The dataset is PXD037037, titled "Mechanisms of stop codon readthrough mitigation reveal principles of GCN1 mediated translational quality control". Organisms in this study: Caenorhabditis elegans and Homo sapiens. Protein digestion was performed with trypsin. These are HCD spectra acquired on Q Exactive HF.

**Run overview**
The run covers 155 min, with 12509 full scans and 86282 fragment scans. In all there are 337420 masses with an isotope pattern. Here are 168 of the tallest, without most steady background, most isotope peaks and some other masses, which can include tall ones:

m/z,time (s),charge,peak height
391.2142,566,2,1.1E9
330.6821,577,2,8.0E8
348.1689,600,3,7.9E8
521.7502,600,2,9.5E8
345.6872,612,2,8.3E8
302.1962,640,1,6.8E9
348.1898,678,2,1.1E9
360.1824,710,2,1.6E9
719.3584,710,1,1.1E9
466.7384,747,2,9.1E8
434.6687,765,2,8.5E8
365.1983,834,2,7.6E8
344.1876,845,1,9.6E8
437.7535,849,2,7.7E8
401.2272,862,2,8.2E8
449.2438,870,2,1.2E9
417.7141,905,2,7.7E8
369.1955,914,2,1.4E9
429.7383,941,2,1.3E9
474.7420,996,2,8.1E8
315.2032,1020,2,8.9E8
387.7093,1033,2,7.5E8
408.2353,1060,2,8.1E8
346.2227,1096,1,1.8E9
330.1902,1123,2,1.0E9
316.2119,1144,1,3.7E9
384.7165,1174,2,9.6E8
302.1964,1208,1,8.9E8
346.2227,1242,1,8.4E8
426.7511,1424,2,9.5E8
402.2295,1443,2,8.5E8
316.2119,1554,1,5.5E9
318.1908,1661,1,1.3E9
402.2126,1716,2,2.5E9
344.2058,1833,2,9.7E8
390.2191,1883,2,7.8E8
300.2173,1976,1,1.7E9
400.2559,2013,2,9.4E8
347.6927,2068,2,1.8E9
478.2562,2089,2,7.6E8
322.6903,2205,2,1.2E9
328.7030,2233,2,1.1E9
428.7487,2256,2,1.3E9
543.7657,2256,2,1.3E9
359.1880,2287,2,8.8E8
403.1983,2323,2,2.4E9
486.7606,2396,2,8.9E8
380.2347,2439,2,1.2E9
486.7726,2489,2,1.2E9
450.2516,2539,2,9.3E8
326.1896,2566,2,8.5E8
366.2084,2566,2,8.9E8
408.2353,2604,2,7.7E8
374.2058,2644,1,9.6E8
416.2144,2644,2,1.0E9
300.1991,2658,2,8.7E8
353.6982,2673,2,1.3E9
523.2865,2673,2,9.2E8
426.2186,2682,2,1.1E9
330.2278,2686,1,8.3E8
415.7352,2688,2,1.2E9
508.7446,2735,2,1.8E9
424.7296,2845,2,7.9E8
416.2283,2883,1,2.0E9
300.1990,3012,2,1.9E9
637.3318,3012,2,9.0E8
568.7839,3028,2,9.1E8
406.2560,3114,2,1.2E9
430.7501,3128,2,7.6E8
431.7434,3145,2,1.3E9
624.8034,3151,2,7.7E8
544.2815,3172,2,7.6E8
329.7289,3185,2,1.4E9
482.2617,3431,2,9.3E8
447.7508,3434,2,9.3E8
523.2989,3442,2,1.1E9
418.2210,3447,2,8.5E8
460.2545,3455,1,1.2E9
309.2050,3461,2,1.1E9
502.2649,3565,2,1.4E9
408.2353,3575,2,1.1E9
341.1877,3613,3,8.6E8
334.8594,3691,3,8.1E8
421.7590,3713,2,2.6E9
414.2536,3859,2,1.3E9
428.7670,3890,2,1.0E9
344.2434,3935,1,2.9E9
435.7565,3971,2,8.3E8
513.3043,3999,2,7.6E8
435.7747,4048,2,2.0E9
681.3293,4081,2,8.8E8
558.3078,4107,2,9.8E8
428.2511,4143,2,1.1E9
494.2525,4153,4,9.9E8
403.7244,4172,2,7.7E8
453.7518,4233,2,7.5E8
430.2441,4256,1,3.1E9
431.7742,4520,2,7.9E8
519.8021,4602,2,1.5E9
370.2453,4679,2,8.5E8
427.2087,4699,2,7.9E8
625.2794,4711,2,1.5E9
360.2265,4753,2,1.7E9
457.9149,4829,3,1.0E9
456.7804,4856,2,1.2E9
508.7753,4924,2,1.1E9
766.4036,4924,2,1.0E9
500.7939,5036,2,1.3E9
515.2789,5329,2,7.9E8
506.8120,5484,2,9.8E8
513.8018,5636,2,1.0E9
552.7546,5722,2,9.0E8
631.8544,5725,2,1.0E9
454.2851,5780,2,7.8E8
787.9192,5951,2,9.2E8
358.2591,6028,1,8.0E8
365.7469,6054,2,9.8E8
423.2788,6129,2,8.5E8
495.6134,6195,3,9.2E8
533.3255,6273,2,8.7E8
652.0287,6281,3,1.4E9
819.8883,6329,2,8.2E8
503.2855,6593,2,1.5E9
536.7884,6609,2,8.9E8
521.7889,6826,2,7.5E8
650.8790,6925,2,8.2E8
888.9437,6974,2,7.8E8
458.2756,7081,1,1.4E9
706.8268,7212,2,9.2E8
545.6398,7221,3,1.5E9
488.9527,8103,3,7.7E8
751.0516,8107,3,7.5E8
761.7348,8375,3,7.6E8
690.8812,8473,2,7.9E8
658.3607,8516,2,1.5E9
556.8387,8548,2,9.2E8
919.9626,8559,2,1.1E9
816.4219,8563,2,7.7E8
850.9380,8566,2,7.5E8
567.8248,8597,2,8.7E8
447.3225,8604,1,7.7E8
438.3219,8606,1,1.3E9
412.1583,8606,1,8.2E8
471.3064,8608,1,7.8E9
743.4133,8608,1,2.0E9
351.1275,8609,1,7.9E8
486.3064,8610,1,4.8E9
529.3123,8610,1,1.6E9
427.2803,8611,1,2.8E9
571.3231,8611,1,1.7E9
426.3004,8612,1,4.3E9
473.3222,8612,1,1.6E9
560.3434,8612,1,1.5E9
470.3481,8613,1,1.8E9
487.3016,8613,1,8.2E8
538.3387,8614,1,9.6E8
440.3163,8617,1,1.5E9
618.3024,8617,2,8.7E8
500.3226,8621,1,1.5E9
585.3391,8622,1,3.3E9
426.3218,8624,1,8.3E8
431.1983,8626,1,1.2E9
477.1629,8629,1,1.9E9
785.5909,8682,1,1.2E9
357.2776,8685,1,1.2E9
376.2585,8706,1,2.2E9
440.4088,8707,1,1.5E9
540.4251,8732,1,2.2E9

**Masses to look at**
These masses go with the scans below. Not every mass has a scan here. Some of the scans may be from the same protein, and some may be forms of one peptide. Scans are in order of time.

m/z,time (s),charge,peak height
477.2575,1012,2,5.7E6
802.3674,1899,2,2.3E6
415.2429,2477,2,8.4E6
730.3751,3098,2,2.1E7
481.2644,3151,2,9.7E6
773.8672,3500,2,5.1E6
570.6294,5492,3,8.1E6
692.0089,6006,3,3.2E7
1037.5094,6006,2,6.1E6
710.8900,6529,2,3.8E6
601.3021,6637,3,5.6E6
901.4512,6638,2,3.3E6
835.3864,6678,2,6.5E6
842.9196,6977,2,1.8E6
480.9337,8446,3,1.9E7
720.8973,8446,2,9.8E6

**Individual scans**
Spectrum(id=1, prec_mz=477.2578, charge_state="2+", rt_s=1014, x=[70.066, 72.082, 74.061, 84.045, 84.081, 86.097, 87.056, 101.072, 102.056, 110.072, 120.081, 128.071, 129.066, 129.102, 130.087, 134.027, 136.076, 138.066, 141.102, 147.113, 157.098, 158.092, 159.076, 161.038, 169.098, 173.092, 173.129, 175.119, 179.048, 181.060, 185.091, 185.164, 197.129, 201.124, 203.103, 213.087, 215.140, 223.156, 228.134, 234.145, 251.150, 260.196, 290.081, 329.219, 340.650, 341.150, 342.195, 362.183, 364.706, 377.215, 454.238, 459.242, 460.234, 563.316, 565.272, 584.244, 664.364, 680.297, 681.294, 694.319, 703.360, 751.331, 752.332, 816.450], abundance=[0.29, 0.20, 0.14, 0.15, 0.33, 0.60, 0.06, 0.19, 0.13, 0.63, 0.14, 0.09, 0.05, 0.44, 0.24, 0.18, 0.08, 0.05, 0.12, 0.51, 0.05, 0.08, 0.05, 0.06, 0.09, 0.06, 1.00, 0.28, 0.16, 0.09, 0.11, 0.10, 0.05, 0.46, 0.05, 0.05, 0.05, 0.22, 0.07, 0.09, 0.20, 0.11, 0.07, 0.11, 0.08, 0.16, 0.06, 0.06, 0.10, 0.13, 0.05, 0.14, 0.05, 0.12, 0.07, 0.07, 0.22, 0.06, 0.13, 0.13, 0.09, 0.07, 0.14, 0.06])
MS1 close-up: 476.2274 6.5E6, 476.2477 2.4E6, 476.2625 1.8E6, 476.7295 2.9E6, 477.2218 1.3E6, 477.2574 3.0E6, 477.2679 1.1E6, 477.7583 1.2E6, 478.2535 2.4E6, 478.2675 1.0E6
Putative peptide: HLEGQELK (99%)
Source protein: C2 domain-containing protein (esyt-2, A0A679L8R0)
Peak assignments: y1 (147.113), y2 (260.196), y6 (703.360), y7 (816.450), b2 (251.150), b5 (565.272), b6 (694.319), y1-H2O (129.102), y1-NH3 (130.087), b3-H2O (362.183), a2 (223.156), immonium E-H2O (84.045), immonium K-NH3 (84.081), immonium L/I (86.097), immonium Q (101.072), immonium E (102.056), immonium H (110.072)

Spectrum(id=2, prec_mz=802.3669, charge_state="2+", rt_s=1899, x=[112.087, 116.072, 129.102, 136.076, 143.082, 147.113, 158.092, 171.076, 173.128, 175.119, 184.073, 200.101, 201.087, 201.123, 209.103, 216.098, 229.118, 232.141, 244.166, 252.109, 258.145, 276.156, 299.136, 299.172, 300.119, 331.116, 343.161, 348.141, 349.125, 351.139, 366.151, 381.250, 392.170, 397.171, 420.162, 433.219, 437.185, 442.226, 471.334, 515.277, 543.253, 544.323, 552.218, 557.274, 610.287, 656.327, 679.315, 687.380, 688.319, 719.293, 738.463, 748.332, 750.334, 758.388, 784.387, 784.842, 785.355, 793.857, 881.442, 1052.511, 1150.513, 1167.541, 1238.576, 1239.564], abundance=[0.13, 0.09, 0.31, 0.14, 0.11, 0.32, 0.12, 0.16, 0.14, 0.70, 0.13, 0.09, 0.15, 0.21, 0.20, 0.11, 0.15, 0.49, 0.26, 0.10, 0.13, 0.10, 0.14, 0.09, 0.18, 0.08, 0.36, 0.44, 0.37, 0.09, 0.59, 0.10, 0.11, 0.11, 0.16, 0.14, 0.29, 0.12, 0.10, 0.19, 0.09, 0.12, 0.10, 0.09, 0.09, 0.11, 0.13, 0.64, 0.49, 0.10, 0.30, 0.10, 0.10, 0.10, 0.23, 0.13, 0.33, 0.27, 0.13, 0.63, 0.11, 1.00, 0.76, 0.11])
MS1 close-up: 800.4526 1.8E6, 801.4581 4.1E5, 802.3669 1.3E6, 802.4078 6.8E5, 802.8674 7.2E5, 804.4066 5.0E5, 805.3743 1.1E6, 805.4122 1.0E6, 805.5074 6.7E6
Putative peptide: NNHAN[Deamidated]GNSSYGVNVR (99%)
Source protein: T-complex protein 1 subunit delta (cct-4, P47208)
Peak assignments: y1 (175.119), y5 (544.323), y8 (881.442), y10 (1052.511), y11 (1167.541), y12 (1238.576), y13^2+ (688.319), b3 (366.151), b4 (437.185), b5 (552.218), y1-NH3 (158.092), y11-NH3 (1150.513), y13-H2O^2+ (679.315), b3-H2O (348.141), b3-NH3 (349.125), b4-NH3 (420.162), precursor-NH3^2+ (793.857), internal HA (209.103), internal NH (252.109), immonium R-NH3 (112.087), immonium Y (136.076)

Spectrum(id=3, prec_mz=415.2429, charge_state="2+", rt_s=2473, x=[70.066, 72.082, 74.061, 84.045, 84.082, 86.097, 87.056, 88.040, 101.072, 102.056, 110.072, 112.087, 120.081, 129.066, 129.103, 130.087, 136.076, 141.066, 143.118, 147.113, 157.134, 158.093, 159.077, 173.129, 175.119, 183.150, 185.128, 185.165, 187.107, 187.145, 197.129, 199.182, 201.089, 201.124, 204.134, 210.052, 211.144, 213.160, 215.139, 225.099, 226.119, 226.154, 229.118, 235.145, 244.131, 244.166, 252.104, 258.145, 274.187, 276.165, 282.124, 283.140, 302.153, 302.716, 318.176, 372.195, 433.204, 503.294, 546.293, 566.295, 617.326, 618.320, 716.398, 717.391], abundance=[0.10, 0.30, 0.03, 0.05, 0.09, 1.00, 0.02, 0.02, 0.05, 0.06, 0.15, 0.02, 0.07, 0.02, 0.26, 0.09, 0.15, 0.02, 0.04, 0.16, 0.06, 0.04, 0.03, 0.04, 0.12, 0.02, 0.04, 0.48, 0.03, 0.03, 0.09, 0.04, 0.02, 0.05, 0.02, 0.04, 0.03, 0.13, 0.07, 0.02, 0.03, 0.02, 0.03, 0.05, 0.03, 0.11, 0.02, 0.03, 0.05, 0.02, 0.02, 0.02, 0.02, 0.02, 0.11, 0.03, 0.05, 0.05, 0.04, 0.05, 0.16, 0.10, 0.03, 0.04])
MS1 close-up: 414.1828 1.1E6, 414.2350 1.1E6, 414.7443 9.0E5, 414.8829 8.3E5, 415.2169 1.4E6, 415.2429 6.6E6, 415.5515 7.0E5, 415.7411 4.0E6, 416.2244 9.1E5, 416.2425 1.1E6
Putative peptide: LVALDGNK (99%)
Source protein: C2 domain-containing protein (esyt-2, A0A679L8R0)
Peak assignments: y1 (147.113), y3 (318.176), y4 (433.204), y5 (546.293), y6 (617.326), y7 (716.398), b2 (213.160), y1-H2O (129.103), y1-NH3 (130.087), y2-NH3 (244.131), a2 (185.165), internal AL-CO (157.134), internal AL (185.128), internal LD-CO (201.124), internal LD (229.118), immonium V (72.082), immonium K-NH3 (84.082), immonium L/I (86.097), immonium N (87.056), immonium D (88.040)

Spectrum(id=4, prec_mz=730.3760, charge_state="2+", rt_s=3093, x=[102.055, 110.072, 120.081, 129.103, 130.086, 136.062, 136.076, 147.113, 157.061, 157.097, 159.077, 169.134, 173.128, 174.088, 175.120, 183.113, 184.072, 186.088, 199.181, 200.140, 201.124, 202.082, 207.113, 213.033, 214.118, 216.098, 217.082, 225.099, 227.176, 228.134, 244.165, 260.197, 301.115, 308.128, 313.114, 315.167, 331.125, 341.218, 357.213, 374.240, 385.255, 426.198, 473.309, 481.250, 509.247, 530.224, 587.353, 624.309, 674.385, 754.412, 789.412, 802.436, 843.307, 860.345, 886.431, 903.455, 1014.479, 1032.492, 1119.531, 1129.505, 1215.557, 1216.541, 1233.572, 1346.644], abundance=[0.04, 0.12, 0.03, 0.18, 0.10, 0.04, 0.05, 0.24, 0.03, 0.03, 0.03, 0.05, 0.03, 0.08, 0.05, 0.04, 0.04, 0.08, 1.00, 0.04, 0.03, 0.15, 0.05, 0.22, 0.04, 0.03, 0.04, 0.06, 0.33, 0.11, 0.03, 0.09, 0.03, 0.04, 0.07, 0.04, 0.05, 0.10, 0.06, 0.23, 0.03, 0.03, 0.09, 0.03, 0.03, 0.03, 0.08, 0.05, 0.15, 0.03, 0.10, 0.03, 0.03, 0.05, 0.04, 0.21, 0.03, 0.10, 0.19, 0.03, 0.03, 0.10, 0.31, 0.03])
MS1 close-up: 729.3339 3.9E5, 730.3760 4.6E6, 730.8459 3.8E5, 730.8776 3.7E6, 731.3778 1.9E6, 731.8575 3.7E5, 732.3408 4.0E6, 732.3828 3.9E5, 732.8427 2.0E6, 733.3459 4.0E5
Putative peptide: IINSENDSNVNLK (99%)
Source protein: T-complex protein 1 subunit delta (cct-4, P47208)
Peak assignments: y1 (147.113), y2 (260.197), y3 (374.240), y4 (473.309), y5 (587.353), y6 (674.385), y7 (789.412), y8 (903.455), y9 (1032.492), y10 (1119.531), y11 (1233.572), b2 (227.176), b3 (341.218), y1-H2O (129.103), y1-NH3 (130.086), y3-NH3 (357.213), y8-NH3 (886.431), y9-H2O (1014.479), y11-H2O (1215.557), y11-NH3 (1216.541), a2 (199.181), internal NS-CO (174.088), internal NS-H2O (184.072), internal IN-CO (200.140), internal NS (202.082), internal NV (214.118), internal SE (217.082), internal IN (228.134), internal NSE-H2O (313.114), internal INS (315.167), internal NSE (331.125), immonium E (102.055)

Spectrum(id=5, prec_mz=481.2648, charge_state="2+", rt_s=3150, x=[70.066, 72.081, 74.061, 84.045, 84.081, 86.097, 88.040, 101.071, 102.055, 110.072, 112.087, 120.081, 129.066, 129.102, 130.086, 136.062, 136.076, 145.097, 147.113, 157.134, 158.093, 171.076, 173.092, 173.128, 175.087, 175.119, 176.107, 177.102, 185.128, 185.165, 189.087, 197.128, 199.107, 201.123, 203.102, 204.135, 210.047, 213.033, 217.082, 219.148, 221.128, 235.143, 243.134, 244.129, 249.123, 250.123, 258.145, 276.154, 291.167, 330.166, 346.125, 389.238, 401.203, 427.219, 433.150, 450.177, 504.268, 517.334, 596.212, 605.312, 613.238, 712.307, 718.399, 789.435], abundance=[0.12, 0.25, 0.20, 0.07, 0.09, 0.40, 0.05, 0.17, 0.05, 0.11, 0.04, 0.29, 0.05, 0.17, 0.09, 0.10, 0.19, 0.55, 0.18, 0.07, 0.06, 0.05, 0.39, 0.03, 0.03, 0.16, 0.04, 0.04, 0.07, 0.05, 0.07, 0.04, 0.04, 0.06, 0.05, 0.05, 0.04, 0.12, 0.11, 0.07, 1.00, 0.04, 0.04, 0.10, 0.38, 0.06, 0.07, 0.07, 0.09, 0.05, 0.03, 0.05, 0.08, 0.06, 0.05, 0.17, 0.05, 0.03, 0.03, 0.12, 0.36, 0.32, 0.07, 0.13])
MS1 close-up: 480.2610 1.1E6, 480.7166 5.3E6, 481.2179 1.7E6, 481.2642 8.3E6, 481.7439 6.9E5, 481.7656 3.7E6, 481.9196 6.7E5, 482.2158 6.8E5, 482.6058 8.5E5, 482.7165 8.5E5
Putative peptide: TAALTDIEK (99%)
Source protein: Uncharacterized protein C48B4.6 (C48B4.6, P34360)
Peak assignments: y1 (147.113), y2 (276.154), y3 (389.238), y4 (504.268), y5 (605.312), y6 (718.399), y7 (789.435), b2 (173.092), b3 (244.129), y1-H2O (129.102), y1-NH3 (130.086), y2-H2O (258.145), a1 (74.061), a2 (145.097), internal LTD (330.166), internal ALTD (401.203), immonium E-H2O (84.045), immonium K-NH3 (84.081), immonium L/I (86.097), immonium D (88.040), immonium E (102.055)

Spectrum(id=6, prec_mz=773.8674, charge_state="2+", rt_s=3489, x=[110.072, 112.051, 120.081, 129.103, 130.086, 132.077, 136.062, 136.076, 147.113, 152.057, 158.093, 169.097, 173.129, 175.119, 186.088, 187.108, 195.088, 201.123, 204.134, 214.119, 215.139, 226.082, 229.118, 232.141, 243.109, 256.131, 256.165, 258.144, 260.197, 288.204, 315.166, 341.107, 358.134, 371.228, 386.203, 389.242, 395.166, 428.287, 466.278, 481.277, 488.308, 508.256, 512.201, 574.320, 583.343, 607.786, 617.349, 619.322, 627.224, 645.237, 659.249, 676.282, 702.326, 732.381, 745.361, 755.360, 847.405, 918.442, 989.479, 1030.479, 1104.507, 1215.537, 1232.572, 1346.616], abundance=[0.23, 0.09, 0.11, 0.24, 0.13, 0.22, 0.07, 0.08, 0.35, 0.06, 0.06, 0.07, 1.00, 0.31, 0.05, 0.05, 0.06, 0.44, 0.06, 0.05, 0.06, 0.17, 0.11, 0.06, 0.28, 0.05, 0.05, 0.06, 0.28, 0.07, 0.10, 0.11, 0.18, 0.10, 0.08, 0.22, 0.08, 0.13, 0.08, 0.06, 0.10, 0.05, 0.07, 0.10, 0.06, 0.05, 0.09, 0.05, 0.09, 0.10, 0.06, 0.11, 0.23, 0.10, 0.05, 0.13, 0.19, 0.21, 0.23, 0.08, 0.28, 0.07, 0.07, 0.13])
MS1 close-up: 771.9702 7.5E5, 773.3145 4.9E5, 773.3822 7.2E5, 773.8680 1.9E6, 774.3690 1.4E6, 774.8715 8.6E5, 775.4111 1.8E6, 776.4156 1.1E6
Putative peptide: TVNQDAADDEVEIK (99%)
Source protein: C2 domain-containing protein (esyt-2, A0A679L8R0)
Peak assignments: y1 (147.113), y2 (260.197), y3 (389.242), y4 (488.308), y5 (617.349), y6 (732.381), y7 (847.405), y8 (918.442), y9 (989.479), y10 (1104.507), y11 (1232.572), y12 (1346.616), b2 (201.123), b3 (315.166), y1-H2O (129.103), y1-NH3 (130.086), y3-H2O (371.228), y11-NH3 (1215.537), y11-H2O^2+ (607.786), a2 (173.129), internal VN (214.119), internal EV (229.118), internal NQ (243.109), internal NQD (358.134)

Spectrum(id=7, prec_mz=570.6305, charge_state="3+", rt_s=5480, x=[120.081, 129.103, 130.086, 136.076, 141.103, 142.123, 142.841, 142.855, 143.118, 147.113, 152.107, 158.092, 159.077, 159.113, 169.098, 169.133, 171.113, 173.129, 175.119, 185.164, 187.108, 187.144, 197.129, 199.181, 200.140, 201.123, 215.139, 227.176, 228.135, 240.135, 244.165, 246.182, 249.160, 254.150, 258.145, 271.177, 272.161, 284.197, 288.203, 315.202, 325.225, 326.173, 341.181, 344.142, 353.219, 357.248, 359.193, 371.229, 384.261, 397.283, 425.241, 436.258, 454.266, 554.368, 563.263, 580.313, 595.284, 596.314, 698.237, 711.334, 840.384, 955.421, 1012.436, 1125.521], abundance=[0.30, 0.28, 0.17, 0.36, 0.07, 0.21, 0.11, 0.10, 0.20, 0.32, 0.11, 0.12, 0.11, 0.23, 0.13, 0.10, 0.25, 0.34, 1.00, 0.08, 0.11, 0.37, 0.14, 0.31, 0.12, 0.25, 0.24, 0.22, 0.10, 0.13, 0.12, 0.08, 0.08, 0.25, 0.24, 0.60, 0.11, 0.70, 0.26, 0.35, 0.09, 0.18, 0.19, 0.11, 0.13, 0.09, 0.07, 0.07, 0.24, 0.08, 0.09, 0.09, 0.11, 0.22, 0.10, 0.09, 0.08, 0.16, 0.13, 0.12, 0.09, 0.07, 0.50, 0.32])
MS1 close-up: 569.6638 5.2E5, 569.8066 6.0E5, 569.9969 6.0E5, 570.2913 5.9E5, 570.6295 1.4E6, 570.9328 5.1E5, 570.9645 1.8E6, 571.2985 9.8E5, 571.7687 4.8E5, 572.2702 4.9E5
Putative peptide: LTGLSIIGDEDGSHPAK (98%)
Source protein: PITH domain-containing protein ZK353.9 (ZK353.9, Q95ZI6)
Peak assignments: y1 (147.113), y3 (315.202), y6 (596.314), y8 (840.384), y9 (955.421), y10 (1012.436), y11 (1125.521), y11^2+ (563.263), b2 (215.139), b3 (272.161), y1-H2O (129.103), y1-NH3 (130.086), y2-H2O (200.140), y2-NH3 (201.123), b2-H2O (197.129), b3-H2O (254.150), b5-H2O (454.266), a2 (187.144), a3 (244.165), internal GLS-H2O (240.135), internal GLS (258.145), internal IIG (284.197), internal TGLS (359.193), internal GLSI (371.229)

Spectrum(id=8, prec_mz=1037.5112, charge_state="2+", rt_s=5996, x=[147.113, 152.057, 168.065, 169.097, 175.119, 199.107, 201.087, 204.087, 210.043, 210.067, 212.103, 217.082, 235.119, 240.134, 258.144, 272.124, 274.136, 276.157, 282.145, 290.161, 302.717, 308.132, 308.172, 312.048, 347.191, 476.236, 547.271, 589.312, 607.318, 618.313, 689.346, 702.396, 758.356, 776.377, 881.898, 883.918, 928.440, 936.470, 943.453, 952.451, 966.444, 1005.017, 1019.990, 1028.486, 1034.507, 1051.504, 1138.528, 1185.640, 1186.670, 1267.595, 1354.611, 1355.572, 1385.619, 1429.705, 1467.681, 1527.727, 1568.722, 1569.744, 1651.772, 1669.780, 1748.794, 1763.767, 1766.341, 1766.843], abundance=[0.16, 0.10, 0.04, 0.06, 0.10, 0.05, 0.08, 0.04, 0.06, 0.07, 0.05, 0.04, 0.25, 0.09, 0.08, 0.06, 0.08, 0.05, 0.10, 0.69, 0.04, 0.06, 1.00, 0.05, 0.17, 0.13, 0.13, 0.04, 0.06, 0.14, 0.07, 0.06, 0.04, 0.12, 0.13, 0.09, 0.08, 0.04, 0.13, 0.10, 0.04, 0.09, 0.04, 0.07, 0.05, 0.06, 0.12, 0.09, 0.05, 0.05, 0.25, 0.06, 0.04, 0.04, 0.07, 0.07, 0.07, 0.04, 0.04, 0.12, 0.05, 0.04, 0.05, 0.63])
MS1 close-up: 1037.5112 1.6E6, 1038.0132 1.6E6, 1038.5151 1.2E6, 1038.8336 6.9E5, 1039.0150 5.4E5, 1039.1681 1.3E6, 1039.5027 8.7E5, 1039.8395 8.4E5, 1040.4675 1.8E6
Putative peptide: GIHPTTISESFQSAAAEAEK (99%)
Source protein: T-complex protein 1 subunit delta (cct-4, P47208)
Peak assignments: y1 (147.113), y2 (276.157), y3 (347.191), y4 (476.236), y5 (547.271), y6 (618.313), y7 (689.346), y8 (776.377), y10 (1051.504), y11 (1138.528), y12 (1267.595), y13 (1354.611), y14 (1467.681), y15 (1568.722), y16 (1669.780), y17 (1766.843), y17^2+ (883.918), y18^2+ (952.451), b3 (308.172), b6 (607.318), b9 (936.470), b15 (1527.727), y2-H2O (258.144), y8-H2O (758.356), y16-H2O (1651.772), y18-H2O^2+ (943.453), b3-H2O (290.161), b6-H2O (589.312), b7-H2O (702.396), precursor-H2O^2+ (1028.486), internal PT (199.107), internal AE (201.087), internal SE (217.082), internal HP (235.119), internal AAE (272.124)

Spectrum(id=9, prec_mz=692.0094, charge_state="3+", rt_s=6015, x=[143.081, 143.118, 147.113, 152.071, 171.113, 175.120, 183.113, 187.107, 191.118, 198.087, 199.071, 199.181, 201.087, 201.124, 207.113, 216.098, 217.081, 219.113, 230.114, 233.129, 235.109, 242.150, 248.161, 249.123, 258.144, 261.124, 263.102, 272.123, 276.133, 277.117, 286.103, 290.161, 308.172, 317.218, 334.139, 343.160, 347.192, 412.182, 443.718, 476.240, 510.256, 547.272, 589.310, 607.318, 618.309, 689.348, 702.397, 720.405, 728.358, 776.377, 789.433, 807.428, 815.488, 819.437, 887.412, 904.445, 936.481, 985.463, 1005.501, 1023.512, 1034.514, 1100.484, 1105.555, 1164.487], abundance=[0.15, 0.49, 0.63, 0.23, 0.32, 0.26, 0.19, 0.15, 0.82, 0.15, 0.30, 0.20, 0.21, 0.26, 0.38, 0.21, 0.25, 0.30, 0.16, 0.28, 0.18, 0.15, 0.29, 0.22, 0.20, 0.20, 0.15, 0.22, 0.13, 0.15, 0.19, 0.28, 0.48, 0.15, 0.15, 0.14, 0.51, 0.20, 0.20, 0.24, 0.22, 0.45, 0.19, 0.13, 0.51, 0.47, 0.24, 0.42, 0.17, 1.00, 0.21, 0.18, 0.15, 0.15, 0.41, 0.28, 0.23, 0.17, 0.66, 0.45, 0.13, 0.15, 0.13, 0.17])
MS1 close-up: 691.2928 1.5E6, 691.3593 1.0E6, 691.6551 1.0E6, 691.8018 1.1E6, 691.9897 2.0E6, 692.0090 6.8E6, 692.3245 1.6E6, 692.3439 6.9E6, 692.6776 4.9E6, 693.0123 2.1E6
The same neutral mass as scan 8, in a different charge state and at about the same time. Shared peaks include that scan's b9, y1, y3, y4, y5, y6, y7 and y8.
Putative peptide: GIHPTTISESFQSAAAEAEK (99%)
Source protein: T-complex protein 1 subunit delta (cct-4, P47208)
Peak assignments: y1 (147.113), y3 (347.192), y4 (476.240), y5 (547.272), y6 (618.309), y7 (689.348), y8 (776.377), y9 (904.445), b2 (171.113), b3 (308.172), b6 (607.318), b7 (720.405), b8 (807.428), b9 (936.481), b10 (1023.512), y2-H2O (258.144), y9-NH3 (887.412), y9-H2O^2+ (443.718), b3-H2O (290.161), b6-H2O (589.310), b7-H2O (702.397), b8-H2O (789.433), b10-H2O (1005.501), a2 (143.118), internal AA (143.081), internal IS-H2O (183.113), internal QS-H2O (198.087), internal SE-H2O (199.071), internal AE (201.087), internal IS (201.124), internal SF-CO (207.113), internal QS (216.098), internal SE (217.081), internal SAA (230.114), internal SF (235.109), internal AAE (272.123), internal FQ (276.133), internal AAAE (343.160)
Likely also present: AFDSSM[Oxidation]AFFDTK (2+, m/z 691.80): b2 (219.113), y2 (248.161), b3 (334.139), y4 (510.256), y6 (728.358), y10 (1164.487)

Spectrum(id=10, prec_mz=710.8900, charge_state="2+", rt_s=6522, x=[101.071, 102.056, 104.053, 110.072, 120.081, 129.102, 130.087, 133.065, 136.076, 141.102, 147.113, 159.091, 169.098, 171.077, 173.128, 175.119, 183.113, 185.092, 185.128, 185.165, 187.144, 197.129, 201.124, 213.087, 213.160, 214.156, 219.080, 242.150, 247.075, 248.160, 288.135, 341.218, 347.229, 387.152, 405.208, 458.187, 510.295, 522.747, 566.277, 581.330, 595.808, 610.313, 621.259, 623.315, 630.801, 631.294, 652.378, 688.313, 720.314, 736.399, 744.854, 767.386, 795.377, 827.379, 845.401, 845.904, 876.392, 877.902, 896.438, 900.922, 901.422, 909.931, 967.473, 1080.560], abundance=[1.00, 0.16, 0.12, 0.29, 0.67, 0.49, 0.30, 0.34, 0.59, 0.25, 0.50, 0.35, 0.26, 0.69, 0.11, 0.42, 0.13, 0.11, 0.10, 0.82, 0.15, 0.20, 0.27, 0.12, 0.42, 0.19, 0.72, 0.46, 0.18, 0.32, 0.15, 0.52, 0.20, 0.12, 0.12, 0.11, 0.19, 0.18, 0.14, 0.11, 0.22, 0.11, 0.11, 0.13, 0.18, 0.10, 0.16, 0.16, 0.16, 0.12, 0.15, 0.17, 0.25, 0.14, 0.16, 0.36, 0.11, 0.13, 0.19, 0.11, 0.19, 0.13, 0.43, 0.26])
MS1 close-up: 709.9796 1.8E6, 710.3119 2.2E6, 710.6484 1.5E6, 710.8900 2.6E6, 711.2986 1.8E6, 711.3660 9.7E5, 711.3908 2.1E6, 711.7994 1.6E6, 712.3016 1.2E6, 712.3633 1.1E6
Putative peptide: VLQLAEDAAYVTK (99%)
Source protein: Vacuolar-sorting protein SNF8 (vps-22, Q18258)
Peak assignments: y1 (147.113), y2 (248.160), y3 (347.229), y4 (510.295), y5 (581.330), y7 (767.386), y8 (896.438), y9 (967.473), y10 (1080.560), b2 (213.160), b3 (341.218), y1-H2O (129.102), y1-NH3 (130.087), y11-H2O^2+ (595.808), a2 (185.165), internal AEDA (387.152), immonium Q (101.071), immonium E (102.056), immonium Y (136.076)

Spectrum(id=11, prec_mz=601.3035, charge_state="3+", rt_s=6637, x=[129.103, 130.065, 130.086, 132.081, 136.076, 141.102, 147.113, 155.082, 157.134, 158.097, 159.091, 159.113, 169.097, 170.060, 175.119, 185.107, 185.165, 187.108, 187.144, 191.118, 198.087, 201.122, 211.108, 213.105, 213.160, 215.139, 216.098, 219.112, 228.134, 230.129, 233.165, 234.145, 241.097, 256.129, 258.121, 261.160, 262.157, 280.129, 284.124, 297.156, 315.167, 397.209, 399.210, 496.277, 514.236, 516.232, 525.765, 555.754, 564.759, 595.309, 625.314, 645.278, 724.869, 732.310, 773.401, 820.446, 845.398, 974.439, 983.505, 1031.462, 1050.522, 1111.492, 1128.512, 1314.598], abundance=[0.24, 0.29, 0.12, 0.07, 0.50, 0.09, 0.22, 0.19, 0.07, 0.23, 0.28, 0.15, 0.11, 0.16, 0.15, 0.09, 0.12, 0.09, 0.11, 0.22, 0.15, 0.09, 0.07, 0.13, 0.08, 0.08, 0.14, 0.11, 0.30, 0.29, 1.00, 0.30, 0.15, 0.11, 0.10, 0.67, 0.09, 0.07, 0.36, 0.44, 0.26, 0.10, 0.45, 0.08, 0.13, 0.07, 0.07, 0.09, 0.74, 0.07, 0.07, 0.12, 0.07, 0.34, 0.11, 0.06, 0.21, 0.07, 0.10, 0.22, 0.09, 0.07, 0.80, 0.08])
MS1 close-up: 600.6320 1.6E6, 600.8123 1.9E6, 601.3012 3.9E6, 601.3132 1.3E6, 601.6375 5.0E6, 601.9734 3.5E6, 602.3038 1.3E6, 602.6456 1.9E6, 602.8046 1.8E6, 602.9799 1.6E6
Putative peptide: FLVQSVPGELSMDHSR (99%)
Source protein: Vacuolar-sorting protein SNF8 (vps-22, Q18258)
Peak assignments: y1 (175.119), y3 (399.210), y4 (514.236), y5 (645.278), y6 (732.310), y7 (845.398), y8 (974.439), y9 (1031.462), y9^2+ (516.232), y10 (1128.512), y10^2+ (564.759), b2 (261.160), y10-NH3 (1111.492), y10-H2O^2+ (555.754), a2 (233.165), internal PG (155.082), internal SV-CO (159.113), internal SV-H2O (169.097), internal LV-CO (185.165), internal SV (187.108), internal QS-H2O (198.087), internal LS (201.122), internal LV (213.160), internal QS (216.098), internal VQ (228.134), internal PGE (284.124), internal VQS-H2O (297.156), internal VQS (315.167), internal PGEL (397.209)

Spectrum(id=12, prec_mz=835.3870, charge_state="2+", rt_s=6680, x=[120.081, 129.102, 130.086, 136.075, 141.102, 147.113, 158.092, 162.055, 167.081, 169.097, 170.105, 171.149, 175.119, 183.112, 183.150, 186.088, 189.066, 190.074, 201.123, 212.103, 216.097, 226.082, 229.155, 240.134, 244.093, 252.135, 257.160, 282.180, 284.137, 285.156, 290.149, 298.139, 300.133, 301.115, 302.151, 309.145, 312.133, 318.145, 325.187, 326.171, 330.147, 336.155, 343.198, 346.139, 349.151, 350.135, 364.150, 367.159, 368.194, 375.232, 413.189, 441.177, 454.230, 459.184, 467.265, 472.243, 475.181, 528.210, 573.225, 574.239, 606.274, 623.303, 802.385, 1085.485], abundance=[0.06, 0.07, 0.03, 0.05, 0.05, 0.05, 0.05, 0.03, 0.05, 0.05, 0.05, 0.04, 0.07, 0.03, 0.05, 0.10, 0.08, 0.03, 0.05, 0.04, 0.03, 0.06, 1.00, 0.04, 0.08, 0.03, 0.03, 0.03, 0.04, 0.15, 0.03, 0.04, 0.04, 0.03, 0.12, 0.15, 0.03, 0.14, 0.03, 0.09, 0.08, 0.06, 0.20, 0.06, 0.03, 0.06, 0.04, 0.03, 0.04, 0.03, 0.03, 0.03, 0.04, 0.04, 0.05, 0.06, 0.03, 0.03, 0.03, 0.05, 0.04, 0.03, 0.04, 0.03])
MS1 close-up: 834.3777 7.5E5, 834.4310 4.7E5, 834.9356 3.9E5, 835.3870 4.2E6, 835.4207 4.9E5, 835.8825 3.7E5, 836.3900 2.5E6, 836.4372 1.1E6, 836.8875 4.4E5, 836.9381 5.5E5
Putative peptide: no peptide assigned

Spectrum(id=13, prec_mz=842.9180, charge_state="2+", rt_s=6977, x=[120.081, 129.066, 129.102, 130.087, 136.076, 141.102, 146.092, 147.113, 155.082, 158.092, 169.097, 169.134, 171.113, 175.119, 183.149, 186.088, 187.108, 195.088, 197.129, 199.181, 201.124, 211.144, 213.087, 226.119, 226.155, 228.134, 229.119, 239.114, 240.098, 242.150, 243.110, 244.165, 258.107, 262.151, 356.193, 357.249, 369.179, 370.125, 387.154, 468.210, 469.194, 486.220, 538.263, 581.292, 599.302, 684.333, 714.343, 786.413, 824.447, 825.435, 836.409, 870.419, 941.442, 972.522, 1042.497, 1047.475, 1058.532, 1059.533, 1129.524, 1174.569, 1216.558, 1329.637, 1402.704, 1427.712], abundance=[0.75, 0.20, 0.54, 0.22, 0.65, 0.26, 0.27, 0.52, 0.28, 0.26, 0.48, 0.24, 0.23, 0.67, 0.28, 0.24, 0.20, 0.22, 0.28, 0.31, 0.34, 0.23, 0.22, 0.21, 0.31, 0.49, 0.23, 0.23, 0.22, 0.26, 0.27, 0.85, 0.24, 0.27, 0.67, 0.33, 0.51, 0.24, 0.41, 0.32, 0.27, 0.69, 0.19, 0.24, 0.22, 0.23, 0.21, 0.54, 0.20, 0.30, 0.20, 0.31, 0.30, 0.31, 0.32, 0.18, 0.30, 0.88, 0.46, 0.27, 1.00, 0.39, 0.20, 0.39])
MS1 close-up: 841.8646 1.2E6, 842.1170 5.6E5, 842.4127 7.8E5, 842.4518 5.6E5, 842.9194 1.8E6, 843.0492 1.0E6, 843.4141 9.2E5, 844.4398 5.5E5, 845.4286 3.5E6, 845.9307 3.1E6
Putative peptide: INQLSSTAFNAFESR (99%)
Source protein: Leucine-rich repeat-containing protein 15-like (lron-2, Q23580)
Peak assignments: y1 (175.119), y2 (262.151), y4 (538.263), y7 (870.419), y8 (941.442), y9 (1042.497), y10 (1129.524), y11 (1216.558), y12 (1329.637), b2 (228.134), b3 (356.193), y1-NH3 (158.092), b10-H2O (1058.532), immonium F (120.081)

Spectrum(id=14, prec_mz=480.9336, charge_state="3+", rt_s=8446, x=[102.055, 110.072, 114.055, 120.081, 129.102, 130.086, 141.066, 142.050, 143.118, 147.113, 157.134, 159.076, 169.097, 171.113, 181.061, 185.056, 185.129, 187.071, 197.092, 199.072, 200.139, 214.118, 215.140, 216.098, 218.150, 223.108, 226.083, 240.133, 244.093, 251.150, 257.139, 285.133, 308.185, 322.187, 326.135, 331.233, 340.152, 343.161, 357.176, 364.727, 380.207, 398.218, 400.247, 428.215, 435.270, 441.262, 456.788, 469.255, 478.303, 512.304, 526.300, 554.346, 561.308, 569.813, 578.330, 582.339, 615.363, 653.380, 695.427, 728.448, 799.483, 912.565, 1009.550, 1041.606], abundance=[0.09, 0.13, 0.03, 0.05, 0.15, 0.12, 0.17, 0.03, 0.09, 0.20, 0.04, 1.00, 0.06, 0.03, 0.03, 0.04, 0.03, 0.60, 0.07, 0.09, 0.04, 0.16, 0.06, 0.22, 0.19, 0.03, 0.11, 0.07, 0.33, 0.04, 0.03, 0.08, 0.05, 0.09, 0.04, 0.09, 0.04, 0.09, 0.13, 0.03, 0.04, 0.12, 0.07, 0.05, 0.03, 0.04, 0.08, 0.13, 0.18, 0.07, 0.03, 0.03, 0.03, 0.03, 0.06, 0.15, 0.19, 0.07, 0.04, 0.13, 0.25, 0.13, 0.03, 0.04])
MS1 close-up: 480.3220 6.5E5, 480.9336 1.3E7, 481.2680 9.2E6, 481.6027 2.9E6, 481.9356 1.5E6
Putative peptide: DAVNELALHFLAK (99%)
Source protein: T-complex protein 1 subunit delta (cct-4, P47208)
Peak assignments: y1 (147.113), y2 (218.150), y3 (331.233), y4 (478.303), y5 (615.363), y5^2+ (308.185), y6 (728.448), y6^2+ (364.727), y7 (799.483), y7^2+ (400.247), y8 (912.565), y8^2+ (456.788), y9 (1041.606), y10^2+ (578.330), b2 (187.071), y1-H2O (129.102), y1-NH3 (130.086), y2-H2O (200.139), y9-H2O^2+ (512.304), y10-NH3^2+ (569.813), a2 (159.076), internal AV-CO (143.118), internal LA-CO (157.134), internal AV (171.113), internal LA (185.129), internal VN (214.118), internal NE-CO (216.098), internal NE-H2O (226.083), internal NE (244.093), internal LH (251.150), internal HF-CO (257.139), internal HF (285.133), internal ALH (322.187), internal VNE (343.161), internal NEL (357.176), internal LHF (398.218), internal NELA (428.215), internal LALH (435.270), internal ALHF (469.255), immonium E (102.055), immonium H (110.072), immonium F (120.081)

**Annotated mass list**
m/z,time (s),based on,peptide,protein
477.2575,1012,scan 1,HLEGQELK,esyt-2
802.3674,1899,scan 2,NNHAN[Deamidated]GNSSYGVNVR,cct-4
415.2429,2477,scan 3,LVALDGNK,esyt-2
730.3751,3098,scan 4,IINSENDSNVNLK,cct-4
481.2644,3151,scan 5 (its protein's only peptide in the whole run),TAALTDIEK,C48B4.6 (rests on one peptide)
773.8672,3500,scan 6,TVNQDAADDEVEIK,esyt-2
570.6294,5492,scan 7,LTGLSIIGDEDGSHPAK,ZK353.9
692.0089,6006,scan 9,GIHPTTISESFQSAAAEAEK,cct-4
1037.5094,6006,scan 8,GIHPTTISESFQSAAAEAEK,cct-4
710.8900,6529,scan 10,VLQLAEDAAYVTK,vps-22
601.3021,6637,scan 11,FLVQSVPGELSMDHSR,vps-22
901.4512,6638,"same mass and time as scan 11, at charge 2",FLVQSVPGELSMDHSR,vps-22
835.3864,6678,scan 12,unassigned,-
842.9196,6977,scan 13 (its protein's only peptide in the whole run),INQLSSTAFNAFESR,lron-2 (rests on one peptide)
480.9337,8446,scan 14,DAVNELALHFLAK,cct-4
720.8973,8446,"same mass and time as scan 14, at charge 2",DAVNELALHFLAK,cct-4

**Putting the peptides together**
- Scans 1, 3 and 6: 3 peptides of C2 domain-containing protein (esyt-2, A0A679L8R0). These scans cover residues 480-487, 615-628 and 719-726 of its 808 residues.
- Scans 2, 4, 8, 9 and 14: 4 peptides of T-complex protein 1 subunit delta (cct-4, P47208). These scans cover residues 126-145, 193-205, 307-319 and 482-496 of its 540 residues.
- Scans 10 and 11: 2 peptides of Vacuolar-sorting protein SNF8 (vps-22, Q18258). These scans cover residues 170-198 of its 269 residues.